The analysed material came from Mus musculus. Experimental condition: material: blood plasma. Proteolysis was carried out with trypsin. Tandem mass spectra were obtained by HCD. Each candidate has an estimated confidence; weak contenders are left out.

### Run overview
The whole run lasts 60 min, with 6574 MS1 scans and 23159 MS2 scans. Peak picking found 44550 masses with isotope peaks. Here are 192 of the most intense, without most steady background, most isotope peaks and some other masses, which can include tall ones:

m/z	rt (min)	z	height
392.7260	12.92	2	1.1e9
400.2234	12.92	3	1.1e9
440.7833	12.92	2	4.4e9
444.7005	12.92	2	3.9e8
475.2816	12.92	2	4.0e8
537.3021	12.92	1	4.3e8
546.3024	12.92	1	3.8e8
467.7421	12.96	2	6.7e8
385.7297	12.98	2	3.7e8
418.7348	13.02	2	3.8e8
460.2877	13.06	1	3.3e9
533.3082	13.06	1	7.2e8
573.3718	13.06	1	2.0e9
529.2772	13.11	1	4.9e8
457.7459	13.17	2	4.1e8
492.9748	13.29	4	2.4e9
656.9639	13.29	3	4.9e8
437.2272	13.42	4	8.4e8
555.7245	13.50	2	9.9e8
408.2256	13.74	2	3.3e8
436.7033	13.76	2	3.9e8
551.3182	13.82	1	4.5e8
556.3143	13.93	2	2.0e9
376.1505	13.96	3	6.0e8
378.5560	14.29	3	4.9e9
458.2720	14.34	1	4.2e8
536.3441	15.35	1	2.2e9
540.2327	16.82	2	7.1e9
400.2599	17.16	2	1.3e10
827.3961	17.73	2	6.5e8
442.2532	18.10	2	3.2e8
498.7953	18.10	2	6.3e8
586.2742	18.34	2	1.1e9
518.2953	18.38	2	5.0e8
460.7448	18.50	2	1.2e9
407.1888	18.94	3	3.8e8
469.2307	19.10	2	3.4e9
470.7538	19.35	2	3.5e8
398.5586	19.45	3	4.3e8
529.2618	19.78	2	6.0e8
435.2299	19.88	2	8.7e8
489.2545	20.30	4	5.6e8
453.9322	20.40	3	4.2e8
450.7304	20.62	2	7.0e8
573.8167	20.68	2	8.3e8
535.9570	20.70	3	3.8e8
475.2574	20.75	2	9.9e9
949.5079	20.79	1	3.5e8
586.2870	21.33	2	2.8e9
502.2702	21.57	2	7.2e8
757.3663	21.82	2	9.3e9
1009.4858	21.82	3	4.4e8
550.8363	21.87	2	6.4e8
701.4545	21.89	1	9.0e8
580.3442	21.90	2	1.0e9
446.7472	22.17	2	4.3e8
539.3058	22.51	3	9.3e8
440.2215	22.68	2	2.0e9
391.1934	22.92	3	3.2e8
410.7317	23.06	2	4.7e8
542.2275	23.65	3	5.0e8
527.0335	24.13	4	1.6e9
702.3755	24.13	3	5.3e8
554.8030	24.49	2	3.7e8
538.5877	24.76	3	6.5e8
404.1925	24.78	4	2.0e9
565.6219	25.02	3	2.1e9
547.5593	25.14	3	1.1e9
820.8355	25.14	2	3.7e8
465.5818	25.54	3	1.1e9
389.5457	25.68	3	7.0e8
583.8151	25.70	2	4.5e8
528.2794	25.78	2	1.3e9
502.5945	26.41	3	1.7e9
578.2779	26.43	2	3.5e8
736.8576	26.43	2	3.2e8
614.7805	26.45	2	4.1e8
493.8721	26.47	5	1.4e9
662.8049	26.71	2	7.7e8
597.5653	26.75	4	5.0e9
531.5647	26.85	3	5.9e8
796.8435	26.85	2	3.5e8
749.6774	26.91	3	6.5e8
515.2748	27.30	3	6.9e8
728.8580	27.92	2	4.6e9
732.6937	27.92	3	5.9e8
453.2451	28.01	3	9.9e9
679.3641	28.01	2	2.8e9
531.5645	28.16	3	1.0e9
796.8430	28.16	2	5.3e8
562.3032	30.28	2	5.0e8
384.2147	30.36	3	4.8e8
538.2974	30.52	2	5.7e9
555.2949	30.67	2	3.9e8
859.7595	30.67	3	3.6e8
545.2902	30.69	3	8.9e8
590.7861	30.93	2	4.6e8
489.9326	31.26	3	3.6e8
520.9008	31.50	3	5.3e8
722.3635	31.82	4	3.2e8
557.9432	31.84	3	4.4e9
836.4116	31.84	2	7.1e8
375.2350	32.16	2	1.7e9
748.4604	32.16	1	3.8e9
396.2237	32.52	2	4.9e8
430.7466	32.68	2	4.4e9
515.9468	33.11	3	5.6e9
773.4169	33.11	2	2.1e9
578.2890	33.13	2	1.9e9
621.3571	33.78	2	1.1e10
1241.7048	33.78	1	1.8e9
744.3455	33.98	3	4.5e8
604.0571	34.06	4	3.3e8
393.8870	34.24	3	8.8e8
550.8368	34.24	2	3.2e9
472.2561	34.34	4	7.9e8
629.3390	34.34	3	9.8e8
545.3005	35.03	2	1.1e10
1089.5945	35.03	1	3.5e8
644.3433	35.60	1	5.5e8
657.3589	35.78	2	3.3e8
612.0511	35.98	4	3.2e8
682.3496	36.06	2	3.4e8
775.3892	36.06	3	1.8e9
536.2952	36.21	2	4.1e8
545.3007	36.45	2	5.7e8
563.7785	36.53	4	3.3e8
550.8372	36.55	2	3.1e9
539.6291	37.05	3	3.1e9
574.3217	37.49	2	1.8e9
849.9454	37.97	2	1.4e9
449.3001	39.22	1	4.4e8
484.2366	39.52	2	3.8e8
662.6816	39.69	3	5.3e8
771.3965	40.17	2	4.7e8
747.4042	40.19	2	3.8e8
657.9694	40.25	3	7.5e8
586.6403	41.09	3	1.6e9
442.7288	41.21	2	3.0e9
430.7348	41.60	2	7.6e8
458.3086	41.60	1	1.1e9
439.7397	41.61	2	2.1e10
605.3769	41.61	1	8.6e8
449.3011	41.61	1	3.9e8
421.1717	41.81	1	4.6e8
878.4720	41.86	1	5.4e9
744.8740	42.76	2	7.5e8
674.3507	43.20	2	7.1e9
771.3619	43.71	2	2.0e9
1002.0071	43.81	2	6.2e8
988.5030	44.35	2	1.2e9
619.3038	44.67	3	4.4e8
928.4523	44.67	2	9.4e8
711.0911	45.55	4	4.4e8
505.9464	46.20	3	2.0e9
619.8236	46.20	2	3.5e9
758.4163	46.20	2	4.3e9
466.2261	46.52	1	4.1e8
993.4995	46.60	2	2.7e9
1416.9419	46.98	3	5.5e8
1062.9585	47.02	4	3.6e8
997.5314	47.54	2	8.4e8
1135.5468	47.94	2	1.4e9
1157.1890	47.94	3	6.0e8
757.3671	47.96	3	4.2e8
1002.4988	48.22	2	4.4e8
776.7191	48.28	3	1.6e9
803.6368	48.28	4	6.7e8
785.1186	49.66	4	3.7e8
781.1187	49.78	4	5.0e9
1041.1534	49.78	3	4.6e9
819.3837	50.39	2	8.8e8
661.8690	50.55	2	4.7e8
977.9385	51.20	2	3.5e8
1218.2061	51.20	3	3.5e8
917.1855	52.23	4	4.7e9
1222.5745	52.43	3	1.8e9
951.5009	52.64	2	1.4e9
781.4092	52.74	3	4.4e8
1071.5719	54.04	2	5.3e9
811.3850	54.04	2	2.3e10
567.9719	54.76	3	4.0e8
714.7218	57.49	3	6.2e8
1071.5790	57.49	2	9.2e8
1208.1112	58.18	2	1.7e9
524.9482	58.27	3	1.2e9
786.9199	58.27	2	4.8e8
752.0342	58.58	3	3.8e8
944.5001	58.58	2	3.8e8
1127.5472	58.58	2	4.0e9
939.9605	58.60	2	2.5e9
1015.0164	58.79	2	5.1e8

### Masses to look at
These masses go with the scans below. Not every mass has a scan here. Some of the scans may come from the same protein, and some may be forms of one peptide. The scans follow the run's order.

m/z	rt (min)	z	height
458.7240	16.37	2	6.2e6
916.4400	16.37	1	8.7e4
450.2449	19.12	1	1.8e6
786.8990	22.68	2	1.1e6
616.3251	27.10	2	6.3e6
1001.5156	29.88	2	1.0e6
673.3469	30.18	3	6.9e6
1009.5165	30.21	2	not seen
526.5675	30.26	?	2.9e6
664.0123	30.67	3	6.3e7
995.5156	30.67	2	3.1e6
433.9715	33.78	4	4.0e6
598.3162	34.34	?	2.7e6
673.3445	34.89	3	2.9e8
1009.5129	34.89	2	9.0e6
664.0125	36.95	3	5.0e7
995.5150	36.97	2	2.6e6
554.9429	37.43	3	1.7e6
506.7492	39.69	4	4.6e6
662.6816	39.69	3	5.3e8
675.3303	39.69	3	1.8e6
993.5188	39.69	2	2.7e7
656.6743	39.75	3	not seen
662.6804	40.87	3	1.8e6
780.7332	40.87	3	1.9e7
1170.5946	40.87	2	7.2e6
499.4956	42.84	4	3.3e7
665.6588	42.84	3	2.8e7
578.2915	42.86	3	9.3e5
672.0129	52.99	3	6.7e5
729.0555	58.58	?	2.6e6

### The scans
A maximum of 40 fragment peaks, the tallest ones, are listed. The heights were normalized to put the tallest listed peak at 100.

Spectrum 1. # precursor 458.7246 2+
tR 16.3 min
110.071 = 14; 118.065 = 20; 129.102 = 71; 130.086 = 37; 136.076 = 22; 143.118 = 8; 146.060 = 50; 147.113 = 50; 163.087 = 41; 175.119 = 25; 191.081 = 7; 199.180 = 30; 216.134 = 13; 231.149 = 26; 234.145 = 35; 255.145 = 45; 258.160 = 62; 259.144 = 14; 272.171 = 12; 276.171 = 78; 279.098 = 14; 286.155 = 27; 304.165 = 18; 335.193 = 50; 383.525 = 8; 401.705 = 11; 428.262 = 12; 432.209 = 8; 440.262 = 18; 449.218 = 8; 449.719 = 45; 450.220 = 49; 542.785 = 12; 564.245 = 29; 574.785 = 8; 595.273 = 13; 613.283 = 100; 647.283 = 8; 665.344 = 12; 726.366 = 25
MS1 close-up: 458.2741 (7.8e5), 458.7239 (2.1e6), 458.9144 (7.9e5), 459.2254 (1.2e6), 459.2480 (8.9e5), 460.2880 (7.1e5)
Assignments:
147.113 → y1 +K
234.145 → y2 +S
335.193 → y3 +T
450.220 → y4 +D
613.283 → y5 +Y
726.366 → y6 +I
304.165 → b2 +W[Trp->Kynurenin]I
129.102 → y1-H2O
130.086 → y1-NH3
216.134 → y2-H2O
432.209 → y4-H2O
595.273 → y5-H2O
286.155 → b2-H2O
449.218 → b3-H2O
564.245 → b4-H2O
163.087 → a1
276.171 → a2
449.719 → precursor-H2O²⁺
279.098 → internal YD
136.076 → immonium Y
ID: W[Trp->Kynurenin]IYDTSK
Posterior probability: 90%
Protein: Anti-MOG Z12 variable light chain (Igkv4-70, Q8VDD0)

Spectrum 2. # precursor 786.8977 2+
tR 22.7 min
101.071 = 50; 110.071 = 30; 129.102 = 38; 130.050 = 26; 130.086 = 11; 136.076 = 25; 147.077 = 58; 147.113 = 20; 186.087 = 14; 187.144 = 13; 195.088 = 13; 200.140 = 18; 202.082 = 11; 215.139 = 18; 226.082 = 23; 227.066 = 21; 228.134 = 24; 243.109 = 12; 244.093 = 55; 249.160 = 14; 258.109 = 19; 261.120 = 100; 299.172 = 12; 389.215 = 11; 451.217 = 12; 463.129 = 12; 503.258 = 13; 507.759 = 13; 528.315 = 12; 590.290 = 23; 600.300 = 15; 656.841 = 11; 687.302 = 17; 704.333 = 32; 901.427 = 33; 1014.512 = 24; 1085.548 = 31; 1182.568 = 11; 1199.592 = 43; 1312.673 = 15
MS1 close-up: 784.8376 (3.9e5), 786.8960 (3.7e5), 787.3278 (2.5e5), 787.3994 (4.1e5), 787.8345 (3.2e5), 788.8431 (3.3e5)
Assignments:
147.077 → y1 +Q
261.120 → y2 +N
215.139 → b2 +LT
528.315 → b5 +GKQ
901.427 → b8 +EED
451.217 → b8²⁺
1014.512 → b9 +L
507.759 → b9²⁺
1085.548 → b10 +A
1199.592 → b11 +N
600.300 → b11²⁺
1312.673 → b12 +I
656.841 → b12²⁺
130.050 → y1-NH3
243.109 → y2-H2O
244.093 → y2-NH3
1182.568 → b11-NH3
187.144 → a2
186.087 → internal AN
200.140 → internal NI-CO
228.134 → internal NI
258.109 → internal QE
299.172 → internal LAN
101.071 → immonium Q
ID: LTGKQEEDLANINQ
Posterior probability: 99%
Protein: Alpha-2-antiplasmin (Serpinf2, Q61247)

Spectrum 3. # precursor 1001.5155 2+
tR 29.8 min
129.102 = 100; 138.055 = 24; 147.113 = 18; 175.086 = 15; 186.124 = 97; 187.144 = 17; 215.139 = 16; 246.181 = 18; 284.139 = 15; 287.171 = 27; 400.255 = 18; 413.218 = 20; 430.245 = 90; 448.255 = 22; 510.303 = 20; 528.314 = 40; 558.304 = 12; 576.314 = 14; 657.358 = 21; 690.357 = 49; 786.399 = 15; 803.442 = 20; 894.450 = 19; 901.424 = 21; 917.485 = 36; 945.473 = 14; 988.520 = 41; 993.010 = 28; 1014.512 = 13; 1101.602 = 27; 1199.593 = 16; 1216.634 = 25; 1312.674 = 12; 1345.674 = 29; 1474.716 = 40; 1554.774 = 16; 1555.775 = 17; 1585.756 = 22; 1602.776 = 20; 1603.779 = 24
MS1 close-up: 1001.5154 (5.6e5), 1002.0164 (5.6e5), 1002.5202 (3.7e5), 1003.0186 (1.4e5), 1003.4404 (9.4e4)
Compared with scan 2, the neutral mass is about 429.24 Da heavier. Shared peaks include that scan's b2, b5, b8, b9, b11 and b12. Moved by the same mass: that scan's y1 to 576.314 (y4 here), y2 to 690.357 (y5 here).
Assignments:
147.113 → y1 +K
246.181 → y2 +V
448.255 → y3 +W[Oxidation]
576.314 → y4 +Q
690.357 → y5 +N
803.442 → y6 +I
917.485 → y7 +N
988.520 → y8 +A
1101.602 → y9 +L
1216.634 → y10 +D
1345.674 → y11 +E
1474.716 → y12 +E
1602.776 → y13 +Q
894.450 → y15²⁺ +GK
215.139 → b2 +LT
400.255 → b4 +GK
528.314 → b5 +Q
657.358 → b6 +E
786.399 → b7 +E
901.424 → b8 +D
1014.512 → b9 +L
1199.593 → b11 +AN
1312.674 → b12 +I
1554.774 → b14 +NQ
129.102 → y1-H2O
430.245 → y3-H2O
558.304 → y4-H2O
1585.756 → y13-NH3
510.303 → b5-H2O
187.144 → a2
993.010 → precursor-NH3²⁺
186.124 → internal GK
287.171 → internal TGK
1555.775 → b14 13C
1603.779 → y13 13C
ID: LTGKQEEDLANINQW[Oxidation]VK
Posterior probability: 90%
Protein: Alpha-2-antiplasmin (Serpinf2, Q61247)

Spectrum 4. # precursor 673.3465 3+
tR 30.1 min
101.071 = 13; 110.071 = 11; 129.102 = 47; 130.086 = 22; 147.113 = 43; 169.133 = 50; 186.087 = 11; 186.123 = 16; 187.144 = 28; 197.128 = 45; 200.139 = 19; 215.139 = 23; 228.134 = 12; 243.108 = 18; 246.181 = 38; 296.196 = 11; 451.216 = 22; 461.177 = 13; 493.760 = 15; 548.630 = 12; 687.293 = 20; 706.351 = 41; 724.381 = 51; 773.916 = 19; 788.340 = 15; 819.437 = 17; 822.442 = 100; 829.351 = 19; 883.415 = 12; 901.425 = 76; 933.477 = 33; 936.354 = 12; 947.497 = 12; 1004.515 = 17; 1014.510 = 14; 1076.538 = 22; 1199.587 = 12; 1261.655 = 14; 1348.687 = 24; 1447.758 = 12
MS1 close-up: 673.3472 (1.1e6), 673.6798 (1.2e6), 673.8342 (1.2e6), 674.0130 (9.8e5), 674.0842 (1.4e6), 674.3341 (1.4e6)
Relative to scan 3, this peptide measures about 16.00 Da heavier. Recurring here: that scan's b2, b8, b9, b11, y1 and y2. Shifted by that mass: that scan's y5 to 706.351, y6 to 819.437, y7 to 933.477, y8 to 1004.515.
Assignments:
147.113 → y1 +K
246.181 → y2 +V
706.351 → y5 +NQW[Dioxidation]
819.437 → y6 +I
933.477 → y7 +N
1004.515 → y8 +A
215.139 → b2 +LT
901.425 → b8
451.216 → b8²⁺
1014.510 → b9 +L
1199.587 → b11 +AN
129.102 → y1-H2O
130.086 → y1-NH3
197.128 → b2-H2O
883.415 → b8-H2O
187.144 → a2
186.087 → internal AN
186.123 → internal GK
200.139 → internal NI-CO
228.134 → internal NI
243.108 → internal NQ
461.177 → internal NQW[Dioxidation]
101.071 → immonium Q
ID: LTGKQEEDLANINQW[Dioxidation]VK
Posterior probability: 85%
Protein: Alpha-2-antiplasmin (Serpinf2, Q61247)

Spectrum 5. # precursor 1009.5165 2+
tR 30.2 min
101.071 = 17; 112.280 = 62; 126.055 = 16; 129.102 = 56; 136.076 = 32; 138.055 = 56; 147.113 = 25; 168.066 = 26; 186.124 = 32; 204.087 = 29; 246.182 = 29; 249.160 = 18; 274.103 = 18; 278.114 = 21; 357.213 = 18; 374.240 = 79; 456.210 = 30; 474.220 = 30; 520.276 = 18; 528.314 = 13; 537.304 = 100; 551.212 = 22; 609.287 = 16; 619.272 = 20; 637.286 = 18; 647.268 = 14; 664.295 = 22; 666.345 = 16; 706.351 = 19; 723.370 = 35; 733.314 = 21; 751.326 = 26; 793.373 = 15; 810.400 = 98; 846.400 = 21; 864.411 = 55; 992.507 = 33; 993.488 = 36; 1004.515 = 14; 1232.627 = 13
Assignments:
147.113 → y1 +K
246.182 → y2 +V
706.351 → y5 +NQW[Dioxidation]
1004.515 → y8 +ANI
1232.627 → y10 +DL
528.314 → b5
129.102 → y1-H2O
101.071 → immonium Q
ID: LTGKQEEDLANINQW[Dioxidation]VK
Posterior probability: 35%
Protein: Alpha-2-antiplasmin (Serpinf2, Q61247), if the peptide is right

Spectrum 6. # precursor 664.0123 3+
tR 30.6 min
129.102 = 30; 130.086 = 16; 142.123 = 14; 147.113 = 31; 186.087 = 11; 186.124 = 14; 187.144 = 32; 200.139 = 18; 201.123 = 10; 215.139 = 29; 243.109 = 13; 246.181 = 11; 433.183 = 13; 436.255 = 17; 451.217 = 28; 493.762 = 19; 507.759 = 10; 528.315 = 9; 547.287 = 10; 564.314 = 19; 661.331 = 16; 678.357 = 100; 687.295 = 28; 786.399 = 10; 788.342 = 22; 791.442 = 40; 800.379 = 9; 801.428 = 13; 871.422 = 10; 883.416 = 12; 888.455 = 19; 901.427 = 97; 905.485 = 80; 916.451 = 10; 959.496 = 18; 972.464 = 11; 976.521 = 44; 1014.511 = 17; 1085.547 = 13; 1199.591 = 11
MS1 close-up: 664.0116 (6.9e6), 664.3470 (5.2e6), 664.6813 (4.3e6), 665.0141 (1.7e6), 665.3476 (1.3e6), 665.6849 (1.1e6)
Relative to scan 3, the neutral mass is about 12.00 Da lighter. Recurring here: scan 3's b2, b5, b7, b8, b9, b11, y1 and y2. Moved by the same mass: scan 3's y3 to 436.255, y4 to 564.314, y5 to 678.357, y6 to 791.442, y7 to 905.485.
Assignments:
147.113 → y1 +K
246.181 → y2 +V
436.255 → y3 +W[Trp->Kynurenin]
564.314 → y4 +Q
678.357 → y5 +N
791.442 → y6 +I
905.485 → y7 +N
976.521 → y8 +A
888.455 → y15²⁺
215.139 → b2 +LT
528.315 → b5 +GKQ
786.399 → b7 +EE
901.427 → b8 +D
451.217 → b8²⁺
1014.511 → b9 +L
507.759 → b9²⁺
1085.547 → b10 +A
1199.591 → b11 +N
129.102 → y1-H2O
130.086 → y1-NH3
547.287 → y4-NH3
661.331 → y5-NH3
959.496 → y8-NH3
883.416 → b8-H2O
187.144 → a2
186.087 → internal AN
186.124 → internal GK
243.109 → internal NQ
433.183 → internal NQW[Trp->Kynurenin]
ID: LTGKQEEDLANINQW[Trp->Kynurenin]VK
Posterior probability: 90%
Protein: Alpha-2-antiplasmin (Serpinf2, Q61247)

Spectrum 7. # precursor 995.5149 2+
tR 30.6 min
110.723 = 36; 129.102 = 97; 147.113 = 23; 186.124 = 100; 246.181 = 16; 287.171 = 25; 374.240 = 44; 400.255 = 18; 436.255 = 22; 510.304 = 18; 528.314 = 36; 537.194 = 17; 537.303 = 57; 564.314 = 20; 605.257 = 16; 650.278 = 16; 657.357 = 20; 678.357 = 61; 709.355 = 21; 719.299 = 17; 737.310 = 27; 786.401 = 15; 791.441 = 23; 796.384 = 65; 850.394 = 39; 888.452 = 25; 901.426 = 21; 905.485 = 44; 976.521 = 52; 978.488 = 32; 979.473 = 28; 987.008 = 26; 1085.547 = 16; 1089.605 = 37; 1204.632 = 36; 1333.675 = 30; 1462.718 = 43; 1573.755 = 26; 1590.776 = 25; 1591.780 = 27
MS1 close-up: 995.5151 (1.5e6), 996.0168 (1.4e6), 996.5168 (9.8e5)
Same neutral mass as scan 6, in a different charge state and at about the same time. The peaks in common include scan 6's y2, y3, y4, y5, y6, y7, y8 and y15²⁺.
Assignments:
147.113 → y1 +K
246.181 → y2 +V
436.255 → y3 +W[Trp->Kynurenin]
564.314 → y4 +Q
678.357 → y5 +N
791.441 → y6 +I
905.485 → y7 +N
976.521 → y8 +A
1089.605 → y9 +L
1204.632 → y10 +D
1333.675 → y11 +E
1462.718 → y12 +E
1590.776 → y13 +Q
888.452 → y15²⁺ +GK
400.255 → b4
528.314 → b5 +Q
657.357 → b6 +E
786.401 → b7 +E
901.426 → b8 +D
1085.547 → b10 +LA
129.102 → y1-H2O
1573.755 → y13-NH3
510.304 → b5-H2O
987.008 → precursor-NH3²⁺
186.124 → internal GK
287.171 → internal TGK
1591.780 → y13 13C
ID: LTGKQEEDLANINQW[Trp->Kynurenin]VK
Posterior probability: 90%
Protein: Alpha-2-antiplasmin (Serpinf2, Q61247)

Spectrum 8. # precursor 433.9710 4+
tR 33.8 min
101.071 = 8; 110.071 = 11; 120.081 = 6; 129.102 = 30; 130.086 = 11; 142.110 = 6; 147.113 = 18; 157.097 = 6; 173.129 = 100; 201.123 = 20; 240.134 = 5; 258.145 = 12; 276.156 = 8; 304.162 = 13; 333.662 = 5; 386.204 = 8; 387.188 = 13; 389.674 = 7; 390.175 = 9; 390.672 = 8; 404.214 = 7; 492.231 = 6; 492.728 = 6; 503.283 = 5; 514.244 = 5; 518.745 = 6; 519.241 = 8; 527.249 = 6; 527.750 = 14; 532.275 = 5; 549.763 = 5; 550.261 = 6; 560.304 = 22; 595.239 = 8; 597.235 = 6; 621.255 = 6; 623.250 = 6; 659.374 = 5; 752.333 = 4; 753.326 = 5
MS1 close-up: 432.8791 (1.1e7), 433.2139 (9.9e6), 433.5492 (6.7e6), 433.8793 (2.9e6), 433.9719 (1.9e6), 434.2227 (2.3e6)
Assignments:
147.113 → y1 +K
276.156 → y2 +E
503.283 → y4 +LN
560.304 → y5 +G
129.102 → y1-H2O
130.086 → y1-NH3
258.145 → y2-H2O
101.071 → a1
ID: QSEEVARLEMGLNEK
Posterior probability: 75%

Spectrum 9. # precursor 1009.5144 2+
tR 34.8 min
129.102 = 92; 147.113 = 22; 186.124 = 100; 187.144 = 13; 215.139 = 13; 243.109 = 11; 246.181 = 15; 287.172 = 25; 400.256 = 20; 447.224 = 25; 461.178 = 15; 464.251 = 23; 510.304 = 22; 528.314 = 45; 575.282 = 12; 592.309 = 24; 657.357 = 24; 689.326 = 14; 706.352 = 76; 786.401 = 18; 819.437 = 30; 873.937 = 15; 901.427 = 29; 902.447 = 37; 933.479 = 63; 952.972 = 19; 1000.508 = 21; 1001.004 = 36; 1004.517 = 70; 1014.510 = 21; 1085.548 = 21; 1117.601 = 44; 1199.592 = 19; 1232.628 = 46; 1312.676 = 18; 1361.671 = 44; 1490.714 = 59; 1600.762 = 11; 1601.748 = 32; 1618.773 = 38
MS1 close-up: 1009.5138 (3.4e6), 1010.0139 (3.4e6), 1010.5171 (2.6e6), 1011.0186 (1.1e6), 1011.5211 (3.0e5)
Same neutral mass as scan 4, at another charge, but 5 min later. Shared peaks include scan 4's b9, b11, y1, y2, y5, y6, y7 and y8.
Assignments:
147.113 → y1 +K
246.181 → y2 +V
464.251 → y3 +W[Dioxidation]
592.309 → y4 +Q
706.352 → y5 +N
819.437 → y6 +I
933.479 → y7 +N
1004.517 → y8 +A
1117.601 → y9 +L
1232.628 → y10 +D
1361.671 → y11 +E
1490.714 → y12 +E
1618.773 → y13 +Q
873.937 → y14²⁺ +K
902.447 → y15²⁺ +G
952.972 → y16²⁺ +T
215.139 → b2 +LT
400.256 → b4 +GK
528.314 → b5 +Q
657.357 → b6 +E
786.401 → b7 +E
901.427 → b8 +D
1014.510 → b9 +L
1085.548 → b10 +A
1199.592 → b11 +N
1312.676 → b12 +I
129.102 → y1-H2O
447.224 → y3-NH3
575.282 → y4-NH3
689.326 → y5-NH3
1600.762 → y13-H2O
1601.748 → y13-NH3
510.304 → b5-H2O
187.144 → a2
1000.508 → precursor-H2O²⁺
1001.004 → precursor-NH3²⁺
186.124 → internal GK
243.109 → internal NQ
287.172 → internal TGK
461.178 → internal NQW[Dioxidation]
ID: LTGKQEEDLANINQW[Dioxidation]VK
Posterior probability: 90%
Protein: Alpha-2-antiplasmin (Serpinf2, Q61247)

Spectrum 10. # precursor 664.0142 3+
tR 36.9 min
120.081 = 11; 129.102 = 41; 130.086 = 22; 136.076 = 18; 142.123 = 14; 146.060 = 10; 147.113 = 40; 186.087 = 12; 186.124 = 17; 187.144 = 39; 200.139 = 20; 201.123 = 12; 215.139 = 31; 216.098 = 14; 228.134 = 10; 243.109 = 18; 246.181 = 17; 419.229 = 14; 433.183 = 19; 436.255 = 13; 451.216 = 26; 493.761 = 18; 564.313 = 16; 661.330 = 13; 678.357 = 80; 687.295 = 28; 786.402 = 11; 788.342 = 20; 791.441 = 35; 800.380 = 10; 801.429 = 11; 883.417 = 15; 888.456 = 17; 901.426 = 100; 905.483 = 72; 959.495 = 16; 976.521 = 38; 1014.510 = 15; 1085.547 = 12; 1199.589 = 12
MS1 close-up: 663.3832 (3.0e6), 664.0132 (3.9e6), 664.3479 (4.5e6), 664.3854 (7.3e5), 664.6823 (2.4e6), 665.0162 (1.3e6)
The same neutral mass as scan 7, in a different charge state, but 6 min later. Shared peaks include scan 7's y2, y3, y4, y5, y6, y7, y8 and y15²⁺.
Assignments:
147.113 → y1 +K
246.181 → y2 +V
436.255 → y3 +W[Trp->Kynurenin]
564.313 → y4 +Q
678.357 → y5 +N
791.441 → y6 +I
905.483 → y7 +N
976.521 → y8 +A
888.456 → y15²⁺
215.139 → b2 +LT
786.402 → b7
901.426 → b8 +D
451.216 → b8²⁺
1014.510 → b9 +L
1085.547 → b10 +A
1199.589 → b11 +N
129.102 → y1-H2O
130.086 → y1-NH3
419.229 → y3-NH3
661.330 → y5-NH3
959.495 → y8-NH3
883.417 → b8-H2O
187.144 → a2
186.087 → internal AN
186.124 → internal GK
200.139 → internal NI-CO
228.134 → internal NI
243.109 → internal NQ
433.183 → internal NQW[Trp->Kynurenin]
ID: LTGKQEEDLANINQW[Trp->Kynurenin]VK
Posterior probability: 90%
Protein: Alpha-2-antiplasmin (Serpinf2, Q61247)

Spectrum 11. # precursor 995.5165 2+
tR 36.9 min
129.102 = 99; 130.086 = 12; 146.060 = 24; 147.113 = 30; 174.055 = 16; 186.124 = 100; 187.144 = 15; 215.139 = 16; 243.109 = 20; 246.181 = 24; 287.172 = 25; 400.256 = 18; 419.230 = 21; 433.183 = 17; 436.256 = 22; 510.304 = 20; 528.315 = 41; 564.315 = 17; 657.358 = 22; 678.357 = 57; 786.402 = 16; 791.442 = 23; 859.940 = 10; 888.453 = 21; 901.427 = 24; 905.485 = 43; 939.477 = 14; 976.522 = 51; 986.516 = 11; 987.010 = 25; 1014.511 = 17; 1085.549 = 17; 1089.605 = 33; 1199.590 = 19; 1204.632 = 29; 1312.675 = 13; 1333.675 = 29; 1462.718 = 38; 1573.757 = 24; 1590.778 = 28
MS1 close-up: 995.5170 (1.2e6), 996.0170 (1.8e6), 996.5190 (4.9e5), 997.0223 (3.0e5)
Same neutral mass as scan 10, in a different charge state and at about the same time. Recurring here: that scan's y2, y3, y4, y5, y6, y7, y8 and y15²⁺.
Assignments:
147.113 → y1 +K
246.181 → y2 +V
436.256 → y3 +W[Trp->Kynurenin]
564.315 → y4 +Q
678.357 → y5 +N
791.442 → y6 +I
905.485 → y7 +N
976.522 → y8 +A
1089.605 → y9 +L
1204.632 → y10 +D
1333.675 → y11 +E
1462.718 → y12 +E
1590.778 → y13 +Q
859.940 → y14²⁺ +K
888.453 → y15²⁺ +G
215.139 → b2 +LT
400.256 → b4 +GK
528.315 → b5 +Q
657.358 → b6 +E
786.402 → b7 +E
901.427 → b8 +D
1014.511 → b9 +L
1085.549 → b10 +A
1199.590 → b11 +N
1312.675 → b12 +I
129.102 → y1-H2O
130.086 → y1-NH3
419.230 → y3-NH3
1573.757 → y13-NH3
510.304 → b5-H2O
187.144 → a2
986.516 → precursor-H2O²⁺
987.010 → precursor-NH3²⁺
186.124 → internal GK
243.109 → internal NQ
287.172 → internal TGK
433.183 → internal NQW[Trp->Kynurenin]
ID: LTGKQEEDLANINQW[Trp->Kynurenin]VK
Posterior probability: 90%
Protein: Alpha-2-antiplasmin (Serpinf2, Q61247)

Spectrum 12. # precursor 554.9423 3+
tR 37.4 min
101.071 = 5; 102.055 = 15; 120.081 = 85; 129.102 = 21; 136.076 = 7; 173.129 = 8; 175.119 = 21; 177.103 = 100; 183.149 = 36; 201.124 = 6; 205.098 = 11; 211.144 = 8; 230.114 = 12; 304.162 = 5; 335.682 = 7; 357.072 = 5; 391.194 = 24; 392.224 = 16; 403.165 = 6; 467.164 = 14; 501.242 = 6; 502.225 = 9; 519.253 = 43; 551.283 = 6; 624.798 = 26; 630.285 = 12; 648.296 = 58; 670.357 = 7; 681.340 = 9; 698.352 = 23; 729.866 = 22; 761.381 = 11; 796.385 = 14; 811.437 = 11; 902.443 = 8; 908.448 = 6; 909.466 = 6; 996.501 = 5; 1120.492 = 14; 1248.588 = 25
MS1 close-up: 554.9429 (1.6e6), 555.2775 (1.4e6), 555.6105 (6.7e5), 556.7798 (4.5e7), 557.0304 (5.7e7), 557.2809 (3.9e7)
Assignments:
175.119 → y1 +R
304.162 → y2 +E
391.194 → y3 +S
519.253 → y4 +Q
648.296 → y5 +E
761.381 → y6 +L
908.448 → y7 +F
1120.492 → y9 +D[Dehydrated]D
1248.588 → y10 +K
624.798 → y10²⁺
681.340 → y11²⁺ +I
729.866 → y12²⁺ +P
205.098 → b2 +GF
902.443 → b8
501.242 → y4-H2O
502.225 → y4-NH3
630.285 → y5-H2O
177.103 → a2
183.149 → internal PI-CO
211.144 → internal PI
551.283 → internal PIKD[Dehydrated]D
698.352 → internal PIKD[Dehydrated]DF
101.071 → immonium Q
102.055 → immonium E
120.081 → immonium F
ID: GFPIKD[Dehydrated]DFLEQSER
Posterior probability: 45%
Other possibilities: GFPIKDD[Dehydrated]FLEQSER [45%]
Protein: Alpha-2-antiplasmin (Serpinf2, Q61247)

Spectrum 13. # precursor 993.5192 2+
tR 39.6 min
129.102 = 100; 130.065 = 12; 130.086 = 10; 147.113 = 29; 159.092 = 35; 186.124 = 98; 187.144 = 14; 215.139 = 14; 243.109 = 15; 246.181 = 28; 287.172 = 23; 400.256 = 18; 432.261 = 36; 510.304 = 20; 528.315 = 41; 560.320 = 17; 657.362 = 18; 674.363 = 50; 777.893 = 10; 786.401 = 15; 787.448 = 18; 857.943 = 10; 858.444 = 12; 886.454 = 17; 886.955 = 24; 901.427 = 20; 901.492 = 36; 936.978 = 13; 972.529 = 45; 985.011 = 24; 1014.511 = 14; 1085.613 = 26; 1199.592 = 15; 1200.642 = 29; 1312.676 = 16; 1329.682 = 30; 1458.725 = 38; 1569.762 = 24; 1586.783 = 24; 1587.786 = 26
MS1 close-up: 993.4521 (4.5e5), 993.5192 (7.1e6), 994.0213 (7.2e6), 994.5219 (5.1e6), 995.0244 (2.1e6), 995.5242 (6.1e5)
Against scan 6, the neutral mass is about 3.99 Da lighter. Shared peaks include scan 6's b2, b5, b7, b8, b9, b11, y1 and y2. Shifted by that mass: that scan's y3 to 432.261, y4 to 560.320, y5 to 674.363, y6 to 787.448, y7 to 901.492.
Assignments:
147.113 → y1 +K
246.181 → y2 +V
432.261 → y3 +W
560.320 → y4 +Q
674.363 → y5 +N
787.448 → y6 +I
901.492 → y7 +N
972.529 → y8 +A
1085.613 → y9 +L
1200.642 → y10 +D
1329.682 → y11 +E
1458.725 → y12 +E
1586.783 → y13 +Q
857.943 → y14²⁺ +K
886.454 → y15²⁺ +G
936.978 → y16²⁺ +T
215.139 → b2 +LT
400.256 → b4 +GK
528.315 → b5 +Q
657.362 → b6 +E
786.401 → b7 +E
901.427 → b8 +D
1014.511 → b9 +L
1199.592 → b11 +AN
1312.676 → b12 +I
777.893 → b14²⁺ +NQ
129.102 → y1-H2O
130.086 → y1-NH3
1569.762 → y13-NH3
510.304 → b5-H2O
187.144 → a2
985.011 → precursor-NH3²⁺
186.124 → internal GK
243.109 → internal NQ
287.172 → internal TGK
159.092 → immonium W
858.444 → y14²⁺ 13C
886.955 → y15²⁺ 13C
1587.786 → y13 13C
ID: LTGKQEEDLANINQWVK
Posterior probability: 99%
Protein: Alpha-2-antiplasmin (Serpinf2, Q61247)

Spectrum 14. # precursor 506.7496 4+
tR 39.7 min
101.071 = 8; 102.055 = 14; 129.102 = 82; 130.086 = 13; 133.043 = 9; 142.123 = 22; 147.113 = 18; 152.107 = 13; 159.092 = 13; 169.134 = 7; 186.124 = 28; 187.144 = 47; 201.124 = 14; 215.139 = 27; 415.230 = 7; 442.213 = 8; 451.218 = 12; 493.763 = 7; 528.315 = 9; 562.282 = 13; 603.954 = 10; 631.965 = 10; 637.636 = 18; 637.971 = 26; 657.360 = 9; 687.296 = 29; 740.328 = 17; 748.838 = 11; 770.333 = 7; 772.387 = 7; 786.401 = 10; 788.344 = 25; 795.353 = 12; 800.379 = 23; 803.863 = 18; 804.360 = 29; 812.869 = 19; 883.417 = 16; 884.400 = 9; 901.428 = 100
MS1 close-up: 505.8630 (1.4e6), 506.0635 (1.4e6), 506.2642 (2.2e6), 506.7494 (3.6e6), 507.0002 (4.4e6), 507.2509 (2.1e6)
Assignments: nothing assigned
ID: unidentified

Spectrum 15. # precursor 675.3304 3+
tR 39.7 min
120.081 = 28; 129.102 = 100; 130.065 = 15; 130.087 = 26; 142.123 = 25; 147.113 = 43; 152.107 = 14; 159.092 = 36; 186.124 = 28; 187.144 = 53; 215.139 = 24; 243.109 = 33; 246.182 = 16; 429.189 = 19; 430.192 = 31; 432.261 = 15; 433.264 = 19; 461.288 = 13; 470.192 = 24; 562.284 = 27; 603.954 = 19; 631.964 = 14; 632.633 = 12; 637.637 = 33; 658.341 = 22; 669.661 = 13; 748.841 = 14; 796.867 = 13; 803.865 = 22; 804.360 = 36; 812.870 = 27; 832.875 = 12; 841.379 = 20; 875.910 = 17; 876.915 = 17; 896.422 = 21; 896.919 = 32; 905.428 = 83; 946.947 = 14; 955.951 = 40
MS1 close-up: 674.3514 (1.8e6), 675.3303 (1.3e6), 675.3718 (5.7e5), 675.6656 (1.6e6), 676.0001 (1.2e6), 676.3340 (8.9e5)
Compared with scan 13, this peptide measures about 37.95 Da heavier. Shared peaks include scan 13's b2, y1, y2 and y3. Shifted by that mass, divided by the ion's charge: scan 13's b14²⁺ to 796.867, y14²⁺ to 876.915, y15²⁺ to 905.428, y16²⁺ to 955.951.
Assignments:
147.113 → y1 +K
246.182 → y2 +V
432.261 → y3 +W
748.841 → y12²⁺
812.870 → y13²⁺ +Q
876.915 → y14²⁺ +K
905.428 → y15²⁺ +G
603.954 → y15³⁺
955.951 → y16²⁺ +T
637.637 → y16³⁺
215.139 → b2 +LT
470.192 → b8²⁺
796.867 → b14²⁺
129.102 → y1-H2O
130.087 → y1-NH3
803.865 → y13-H2O²⁺
804.360 → y13-NH3²⁺
896.422 → y15-H2O²⁺
896.919 → y15-NH3²⁺
946.947 → y16-H2O²⁺
187.144 → a2
669.661 → precursor-NH3³⁺
186.124 → internal GK
243.109 → internal NQ
429.189 → internal NQW
159.092 → immonium W
ID: LTGKQEEDLANINQWVK plus a calcium ion in place of two protons (+37.947 Da), site not determined
Posterior probability: 90%
Protein: Alpha-2-antiplasmin (Serpinf2, Q61247)

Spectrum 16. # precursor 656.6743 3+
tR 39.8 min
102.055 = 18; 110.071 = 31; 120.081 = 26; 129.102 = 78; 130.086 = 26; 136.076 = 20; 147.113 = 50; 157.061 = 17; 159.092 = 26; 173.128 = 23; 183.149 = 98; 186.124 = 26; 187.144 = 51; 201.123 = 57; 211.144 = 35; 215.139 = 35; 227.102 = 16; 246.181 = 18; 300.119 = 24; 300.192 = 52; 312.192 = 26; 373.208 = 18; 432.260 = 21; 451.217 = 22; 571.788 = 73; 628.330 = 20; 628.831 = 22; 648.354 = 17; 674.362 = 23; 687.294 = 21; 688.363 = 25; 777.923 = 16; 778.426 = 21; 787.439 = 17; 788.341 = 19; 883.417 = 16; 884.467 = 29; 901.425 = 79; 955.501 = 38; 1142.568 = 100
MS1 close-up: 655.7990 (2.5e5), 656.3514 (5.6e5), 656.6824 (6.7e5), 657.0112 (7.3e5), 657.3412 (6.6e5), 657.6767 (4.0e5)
Assignments: nothing assigned
ID: unknown

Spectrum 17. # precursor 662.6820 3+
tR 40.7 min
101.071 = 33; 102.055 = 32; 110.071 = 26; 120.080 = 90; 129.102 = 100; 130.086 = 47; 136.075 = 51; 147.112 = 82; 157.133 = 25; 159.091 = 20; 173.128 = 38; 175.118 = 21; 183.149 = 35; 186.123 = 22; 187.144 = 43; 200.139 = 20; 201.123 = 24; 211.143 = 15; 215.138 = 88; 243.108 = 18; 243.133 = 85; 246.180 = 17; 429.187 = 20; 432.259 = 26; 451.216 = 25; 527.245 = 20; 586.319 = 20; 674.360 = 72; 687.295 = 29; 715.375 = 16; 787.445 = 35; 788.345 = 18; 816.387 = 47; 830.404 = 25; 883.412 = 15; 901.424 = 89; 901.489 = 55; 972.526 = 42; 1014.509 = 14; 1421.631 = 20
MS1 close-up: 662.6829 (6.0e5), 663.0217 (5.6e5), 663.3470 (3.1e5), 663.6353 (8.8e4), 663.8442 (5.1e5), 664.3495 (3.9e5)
Same neutral mass as scan 13, in a different charge state. Shared peaks include that scan's b9, y1, y2, y3, y5, y6, y7 and y8.
Assignments:
147.112 → y1 +K
246.180 → y2 +V
432.259 → y3 +W
674.360 → y5 +NQ
787.445 → y6 +I
901.489 → y7 +N
972.526 → y8 +A
215.138 → b2 +LT
901.424 → b8
451.216 → b8²⁺
1014.509 → b9 +L
129.102 → y1-H2O
130.086 → y1-NH3
883.412 → b8-H2O
187.144 → a2
186.123 → internal GK
243.108 → internal NQ
429.187 → internal NQW
101.071 → immonium Q
102.055 → immonium E
159.091 → immonium W
ID: LTGKQEEDLANINQWVK
Posterior probability: 99%
Protein: Alpha-2-antiplasmin (Serpinf2, Q61247)

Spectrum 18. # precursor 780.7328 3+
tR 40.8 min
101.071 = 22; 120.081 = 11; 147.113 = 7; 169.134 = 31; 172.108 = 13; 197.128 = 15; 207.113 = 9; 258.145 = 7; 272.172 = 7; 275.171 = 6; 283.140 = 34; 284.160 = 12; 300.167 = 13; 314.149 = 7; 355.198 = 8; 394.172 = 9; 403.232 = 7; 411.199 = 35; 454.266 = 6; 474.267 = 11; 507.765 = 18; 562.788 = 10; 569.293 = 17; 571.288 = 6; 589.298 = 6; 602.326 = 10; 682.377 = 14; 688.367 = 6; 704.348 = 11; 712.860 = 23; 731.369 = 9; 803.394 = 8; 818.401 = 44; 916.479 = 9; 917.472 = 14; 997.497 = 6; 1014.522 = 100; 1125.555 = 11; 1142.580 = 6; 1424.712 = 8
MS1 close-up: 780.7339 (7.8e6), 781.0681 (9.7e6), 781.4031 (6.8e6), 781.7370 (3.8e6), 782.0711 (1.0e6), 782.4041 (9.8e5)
Assignments:
147.113 → y1 +K
275.171 → y2 +Q
403.232 → y3 +Q
474.267 → y4 +A
602.326 → y5 +Q
731.369 → y6 +E
818.401 → y7 +S
917.472 → y8 +V
1014.522 → y9 +P
507.765 → y9²⁺
1142.580 → y10 +Q
1424.712 → y13 +PGQ
712.860 → y13²⁺
589.298 → b6
688.367 → b7 +V
803.394 → b8 +D
916.479 → b9 +L
258.145 → y2-NH3
997.497 → y9-NH3
1125.555 → y10-NH3
562.788 → y10-H2O²⁺
704.348 → y13-NH3²⁺
314.149 → b3-H2O
571.288 → b6-H2O
207.113 → a2
169.134 → internal PV-CO
197.128 → internal PV
283.140 → internal PGQ
284.160 → internal SPV
355.198 → internal PVSA
411.199 → internal PGQQ
454.266 → internal PVSAV
569.293 → internal PVSAVD
101.071 → immonium Q
120.081 → immonium F
ID: FSPVSAVDLPGQQPVSEQAQQK
Posterior probability: 99%
Protein: Alpha-2-antiplasmin (Serpinf2, Q61247)

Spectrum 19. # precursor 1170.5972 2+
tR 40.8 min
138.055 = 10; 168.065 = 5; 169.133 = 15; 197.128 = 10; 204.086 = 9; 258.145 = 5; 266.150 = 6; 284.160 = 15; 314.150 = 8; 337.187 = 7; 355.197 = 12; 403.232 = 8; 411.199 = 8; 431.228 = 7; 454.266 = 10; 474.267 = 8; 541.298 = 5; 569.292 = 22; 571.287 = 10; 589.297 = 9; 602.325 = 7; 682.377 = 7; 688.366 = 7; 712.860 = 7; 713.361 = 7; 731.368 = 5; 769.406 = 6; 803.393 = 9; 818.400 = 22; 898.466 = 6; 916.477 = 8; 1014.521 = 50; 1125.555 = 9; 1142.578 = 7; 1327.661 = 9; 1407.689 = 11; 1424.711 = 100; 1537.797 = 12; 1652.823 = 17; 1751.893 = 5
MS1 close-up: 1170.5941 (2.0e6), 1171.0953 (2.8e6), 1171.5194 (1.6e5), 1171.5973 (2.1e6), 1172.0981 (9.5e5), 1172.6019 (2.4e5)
The same neutral mass as scan 18, at another charge and at about the same time. The peaks in common include that scan's y4, y5, y6, y7, y9, y10, y13 and y13²⁺.
Assignments:
403.232 → y3 +QQK
474.267 → y4 +A
602.325 → y5 +Q
731.368 → y6 +E
818.400 → y7 +S
1014.521 → y9 +PV
1142.578 → y10 +Q
1327.661 → y12 +GQ
1424.711 → y13 +P
712.860 → y13²⁺
1537.797 → y14 +L
769.406 → y14²⁺
1652.823 → y15 +D
1751.893 → y16 +V
431.228 → b4
589.297 → b6 +SA
688.366 → b7 +V
803.393 → b8 +D
916.477 → b9 +L
258.145 → y2-NH3
713.361 → y6-H2O
1125.555 → y10-NH3
1407.689 → y13-NH3
314.150 → b3-H2O
571.287 → b6-H2O
898.466 → b9-H2O
169.133 → internal PV-CO
197.128 → internal PV
266.150 → internal SPV-H2O
284.160 → internal SPV
355.197 → internal PVSA
411.199 → internal PGQQ
454.266 → internal PVSAV
569.292 → internal PVSAVD
ID: FSPVSAVDLPGQQPVSEQAQQK
Posterior probability: 99%
Protein: Alpha-2-antiplasmin (Serpinf2, Q61247)

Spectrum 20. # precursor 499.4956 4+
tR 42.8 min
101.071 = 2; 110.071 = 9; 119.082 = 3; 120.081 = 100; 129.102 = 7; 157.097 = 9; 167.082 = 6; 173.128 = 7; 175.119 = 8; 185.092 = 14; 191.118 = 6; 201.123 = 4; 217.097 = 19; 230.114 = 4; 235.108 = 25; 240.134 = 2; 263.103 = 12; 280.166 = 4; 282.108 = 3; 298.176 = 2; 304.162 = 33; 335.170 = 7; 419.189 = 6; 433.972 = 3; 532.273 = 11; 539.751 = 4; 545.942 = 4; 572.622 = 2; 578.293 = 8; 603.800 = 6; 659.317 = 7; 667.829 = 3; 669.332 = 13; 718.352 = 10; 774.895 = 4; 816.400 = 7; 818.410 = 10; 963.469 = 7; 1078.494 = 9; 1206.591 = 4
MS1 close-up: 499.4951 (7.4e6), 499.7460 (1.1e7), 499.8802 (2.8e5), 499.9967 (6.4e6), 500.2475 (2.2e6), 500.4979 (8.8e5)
Assignments:
175.119 → y1 +R
304.162 → y2 +E
419.189 → y3 +D
532.273 → y4 +L
669.332 → y5 +H
335.170 → y5²⁺
816.400 → y6 +F
963.469 → y7 +F
1078.494 → y8 +D
539.751 → y8²⁺
1206.591 → y9 +K
603.800 → y9²⁺
667.829 → y10²⁺ +Q
718.352 → y11²⁺ +T
774.895 → y12²⁺ +L
818.410 → y13²⁺ +S
545.942 → y13³⁺
578.293 → y14³⁺ +P
433.972 → y14⁴⁺
263.103 → b2 +FD
659.317 → y10-NH3²⁺
235.108 → a2
157.097 → internal PS-CO
167.082 → internal PS-H2O
173.128 → internal SL-CO
185.092 → internal PS
201.123 → internal SL
230.114 → internal TQ
280.166 → internal PSL-H2O
298.176 → internal PSL
101.071 → immonium Q
110.071 → immonium H
120.081 → immonium F
ID: FDPSLTQKDFFHLDER
Posterior probability: 99%
Protein: Alpha-2-antiplasmin (Serpinf2, Q61247)

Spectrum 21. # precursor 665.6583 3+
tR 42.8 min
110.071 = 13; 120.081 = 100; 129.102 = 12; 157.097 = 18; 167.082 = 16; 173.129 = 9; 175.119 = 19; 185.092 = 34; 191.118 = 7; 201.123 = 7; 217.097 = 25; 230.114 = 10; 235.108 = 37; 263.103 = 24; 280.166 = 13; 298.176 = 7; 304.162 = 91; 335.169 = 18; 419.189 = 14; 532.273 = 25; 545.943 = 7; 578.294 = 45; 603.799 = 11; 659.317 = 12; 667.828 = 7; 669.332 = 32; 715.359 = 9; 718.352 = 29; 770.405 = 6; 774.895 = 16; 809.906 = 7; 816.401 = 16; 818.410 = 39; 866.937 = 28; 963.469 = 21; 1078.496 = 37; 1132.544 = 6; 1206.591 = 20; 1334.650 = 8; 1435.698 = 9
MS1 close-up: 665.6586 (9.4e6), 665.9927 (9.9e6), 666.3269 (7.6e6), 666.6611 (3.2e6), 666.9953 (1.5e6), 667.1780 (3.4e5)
Same neutral mass as scan 20, in a different charge state and at about the same time. Shared peaks include that scan's y9, y9²⁺, y10²⁺, y11²⁺, y12²⁺, y13²⁺, y13³⁺ and y14³⁺.
Assignments:
175.119 → y1 +R
304.162 → y2 +E
419.189 → y3 +D
532.273 → y4 +L
669.332 → y5 +H
335.169 → y5²⁺
816.401 → y6 +F
963.469 → y7 +F
1078.496 → y8 +D
1206.591 → y9 +K
603.799 → y9²⁺
1334.650 → y10 +Q
667.828 → y10²⁺
1435.698 → y11 +T
718.352 → y11²⁺
774.895 → y12²⁺ +L
818.410 → y13²⁺ +S
545.943 → y13³⁺
866.937 → y14²⁺ +P
578.294 → y14³⁺
263.103 → b2 +FD
659.317 → y10-NH3²⁺
235.108 → a2
157.097 → internal PS-CO
167.082 → internal PS-H2O
173.129 → internal SL-CO
185.092 → internal PS
201.123 → internal SL
230.114 → internal TQ
280.166 → internal PSL-H2O
298.176 → internal PSL
110.071 → immonium H
120.081 → immonium F
ID: FDPSLTQKDFFHLDER
Posterior probability: 99%
Protein: Alpha-2-antiplasmin (Serpinf2, Q61247)

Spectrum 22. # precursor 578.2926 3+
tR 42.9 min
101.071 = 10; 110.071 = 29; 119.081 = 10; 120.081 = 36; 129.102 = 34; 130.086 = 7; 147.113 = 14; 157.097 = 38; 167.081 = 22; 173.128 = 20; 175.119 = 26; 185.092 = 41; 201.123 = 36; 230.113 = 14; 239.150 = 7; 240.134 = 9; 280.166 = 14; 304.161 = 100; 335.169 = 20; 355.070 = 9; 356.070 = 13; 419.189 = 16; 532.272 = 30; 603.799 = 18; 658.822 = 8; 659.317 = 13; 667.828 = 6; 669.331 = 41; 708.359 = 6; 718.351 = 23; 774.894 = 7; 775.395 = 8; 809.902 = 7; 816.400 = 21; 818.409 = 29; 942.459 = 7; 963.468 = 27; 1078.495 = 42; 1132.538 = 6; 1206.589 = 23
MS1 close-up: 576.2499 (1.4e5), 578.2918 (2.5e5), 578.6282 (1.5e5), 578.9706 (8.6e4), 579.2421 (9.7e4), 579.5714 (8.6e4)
Against scan 21, the neutral mass is about 262.10 Da lighter. The two peak together, so the shorter may have broken off the longer in the ion source. Recurring here: that scan's y7, y8, y9, y9²⁺, y10²⁺, y11²⁺, y12²⁺ and y13²⁺.
Assignments:
175.119 → y1 +R
304.161 → y2 +E
419.189 → y3 +D
532.272 → y4 +L
669.331 → y5 +H
335.169 → y5²⁺
816.400 → y6 +F
963.468 → y7 +F
1078.495 → y8 +D
1206.589 → y9 +K
603.799 → y9²⁺
667.828 → y10²⁺ +Q
718.351 → y11²⁺ +T
774.894 → y12²⁺ +L
818.409 → y13²⁺ +S
185.092 → b2 +PS
658.822 → y10-H2O²⁺
659.317 → y10-NH3²⁺
809.902 → y13-NH3²⁺
167.081 → b2-H2O
280.166 → b3-H2O
157.097 → a2
173.128 → internal SL-CO
201.123 → internal SL
230.113 → internal TQ
101.071 → immonium Q
110.071 → immonium H
120.081 → immonium F
775.395 → y12²⁺ 13C
ID: PSLTQKDFFHLDER
Posterior probability: 99%
Protein: Alpha-2-antiplasmin (Serpinf2, Q61247)

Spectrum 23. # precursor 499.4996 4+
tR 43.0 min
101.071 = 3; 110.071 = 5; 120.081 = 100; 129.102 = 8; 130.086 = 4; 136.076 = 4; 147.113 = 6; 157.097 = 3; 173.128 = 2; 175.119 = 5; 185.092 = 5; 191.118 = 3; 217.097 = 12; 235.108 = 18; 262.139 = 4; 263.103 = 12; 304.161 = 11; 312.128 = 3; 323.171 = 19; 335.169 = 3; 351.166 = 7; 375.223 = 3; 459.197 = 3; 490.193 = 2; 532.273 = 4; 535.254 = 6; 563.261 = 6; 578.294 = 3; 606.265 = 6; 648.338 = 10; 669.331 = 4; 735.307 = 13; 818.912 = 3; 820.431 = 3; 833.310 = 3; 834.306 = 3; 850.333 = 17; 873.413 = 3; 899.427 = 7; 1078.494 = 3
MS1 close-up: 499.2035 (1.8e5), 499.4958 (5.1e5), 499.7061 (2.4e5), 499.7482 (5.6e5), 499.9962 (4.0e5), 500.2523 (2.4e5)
The same precursor as scan 20 and at about the same time. The peaks in common include that scan's b2, y1, y2, y4, y5, y5²⁺, y8 and y14³⁺.
Assignments:
175.119 → y1 +R
304.161 → y2 +E
532.273 → y4 +LD
669.331 → y5 +H
335.169 → y5²⁺
1078.494 → y8 +DFF
578.294 → y14³⁺
263.103 → b2 +FD
235.108 → a2
157.097 → internal PS-CO
185.092 → internal PS
101.071 → immonium Q
110.071 → immonium H
120.081 → immonium F
ID: FDPSLTQKDFFHLDER
Posterior probability: 90%
Protein: Alpha-2-antiplasmin (Serpinf2, Q61247)

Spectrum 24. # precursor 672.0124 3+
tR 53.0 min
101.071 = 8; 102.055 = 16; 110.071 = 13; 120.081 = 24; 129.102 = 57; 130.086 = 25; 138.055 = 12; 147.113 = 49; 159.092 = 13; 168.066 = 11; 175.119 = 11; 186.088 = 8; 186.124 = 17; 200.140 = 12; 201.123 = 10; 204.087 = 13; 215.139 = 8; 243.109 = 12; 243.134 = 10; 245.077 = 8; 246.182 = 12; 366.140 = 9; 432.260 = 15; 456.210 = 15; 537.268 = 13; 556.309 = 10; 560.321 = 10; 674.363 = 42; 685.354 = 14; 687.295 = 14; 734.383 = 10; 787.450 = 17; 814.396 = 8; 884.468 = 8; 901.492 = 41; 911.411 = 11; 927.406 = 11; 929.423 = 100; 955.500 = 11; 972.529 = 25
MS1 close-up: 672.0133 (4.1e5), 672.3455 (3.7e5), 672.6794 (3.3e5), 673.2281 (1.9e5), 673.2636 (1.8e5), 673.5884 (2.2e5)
Relative to scan 17, the neutral mass is about 27.99 Da heavier. The peaks in common include scan 17's y1, y2, y3, y5, y6, y7 and y8. Shifted by that mass: that scan's b2 to 243.134, b8 to 929.423.
Assignments:
147.113 → y1 +K
246.182 → y2 +V
432.260 → y3 +W
560.321 → y4 +Q
674.363 → y5 +N
787.450 → y6 +I
901.492 → y7 +N
972.529 → y8 +A
243.134 → b2 +[Formyl]-LT
556.309 → b5 +GKQ
685.354 → b6 +E
814.396 → b7 +E
929.423 → b8 +D
129.102 → y1-H2O
130.086 → y1-NH3
884.468 → y7-NH3
955.500 → y8-NH3
911.411 → b8-H2O
456.210 → b8-H2O²⁺
215.139 → a2
186.088 → internal AN
186.124 → internal GK
243.109 → internal NQ
245.077 → internal ED
101.071 → immonium Q
102.055 → immonium E
159.092 → immonium W
ID: [Formyl]-LTGKQEEDLANINQWVK
Posterior probability: 80%
Other possibilities: LT[Formyl]GKQEEDLANINQWVK [5%]
Protein: Alpha-2-antiplasmin (Serpinf2, Q61247)

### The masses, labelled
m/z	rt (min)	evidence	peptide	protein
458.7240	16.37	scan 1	W[Trp->Kynurenin]IYDTSK	Igkv4-70
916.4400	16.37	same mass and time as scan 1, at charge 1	W[Trp->Kynurenin]IYDTSK	Igkv4-70
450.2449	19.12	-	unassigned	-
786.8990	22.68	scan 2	LTGKQEEDLANINQ	Serpinf2
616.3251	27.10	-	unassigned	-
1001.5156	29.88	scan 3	LTGKQEEDLANINQW[Oxidation]VK	Serpinf2
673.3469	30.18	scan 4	LTGKQEEDLANINQW[Dioxidation]VK	Serpinf2
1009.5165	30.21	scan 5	LTGKQEEDLANINQW[Dioxidation]VK (only a guess)	Serpinf2, if the peptide is right
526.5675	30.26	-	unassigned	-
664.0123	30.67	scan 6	LTGKQEEDLANINQW[Trp->Kynurenin]VK	Serpinf2
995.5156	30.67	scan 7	LTGKQEEDLANINQW[Trp->Kynurenin]VK	Serpinf2
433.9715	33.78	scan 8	QSEEVARLEMGLNEK (uncertain)	-
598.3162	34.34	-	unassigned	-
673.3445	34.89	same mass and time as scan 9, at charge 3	LTGKQEEDLANINQW[Dioxidation]VK	Serpinf2
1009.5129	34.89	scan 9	LTGKQEEDLANINQW[Dioxidation]VK	Serpinf2
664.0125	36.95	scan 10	LTGKQEEDLANINQW[Trp->Kynurenin]VK	Serpinf2
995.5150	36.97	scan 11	LTGKQEEDLANINQW[Trp->Kynurenin]VK	Serpinf2
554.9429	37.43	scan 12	GFPIKD[Dehydrated]DFLEQSER (site uncertain)	Serpinf2
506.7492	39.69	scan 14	unassigned	-
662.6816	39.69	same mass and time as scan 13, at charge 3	LTGKQEEDLANINQWVK	Serpinf2
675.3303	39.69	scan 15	LTGKQEEDLANINQWVK + a calcium ion in place of two protons (+37.947 Da) (site open)	Serpinf2
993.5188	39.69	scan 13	LTGKQEEDLANINQWVK	Serpinf2
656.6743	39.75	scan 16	unassigned	-
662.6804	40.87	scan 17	LTGKQEEDLANINQWVK	Serpinf2
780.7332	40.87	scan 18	FSPVSAVDLPGQQPVSEQAQQK	Serpinf2
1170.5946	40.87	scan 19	FSPVSAVDLPGQQPVSEQAQQK	Serpinf2
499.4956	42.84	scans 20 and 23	FDPSLTQKDFFHLDER	Serpinf2
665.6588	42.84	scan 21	FDPSLTQKDFFHLDER	Serpinf2
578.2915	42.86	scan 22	PSLTQKDFFHLDER	Serpinf2
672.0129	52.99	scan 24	[Formyl]-LTGKQEEDLANINQWVK (site uncertain)	Serpinf2
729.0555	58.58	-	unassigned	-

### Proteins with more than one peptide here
- Scans 2, 3, 4, 6, 7, 9, 10, 11, 12, 13, 15, 17, 18, 19, 20, 21, 22, 23 and 24: 6 peptides of Alpha-2-antiplasmin (Serpinf2, Q61247). These scans cover residues 22-43, 171-184, 193-209 and 245-260 of its 491 residues. Scan 5 may belong here too.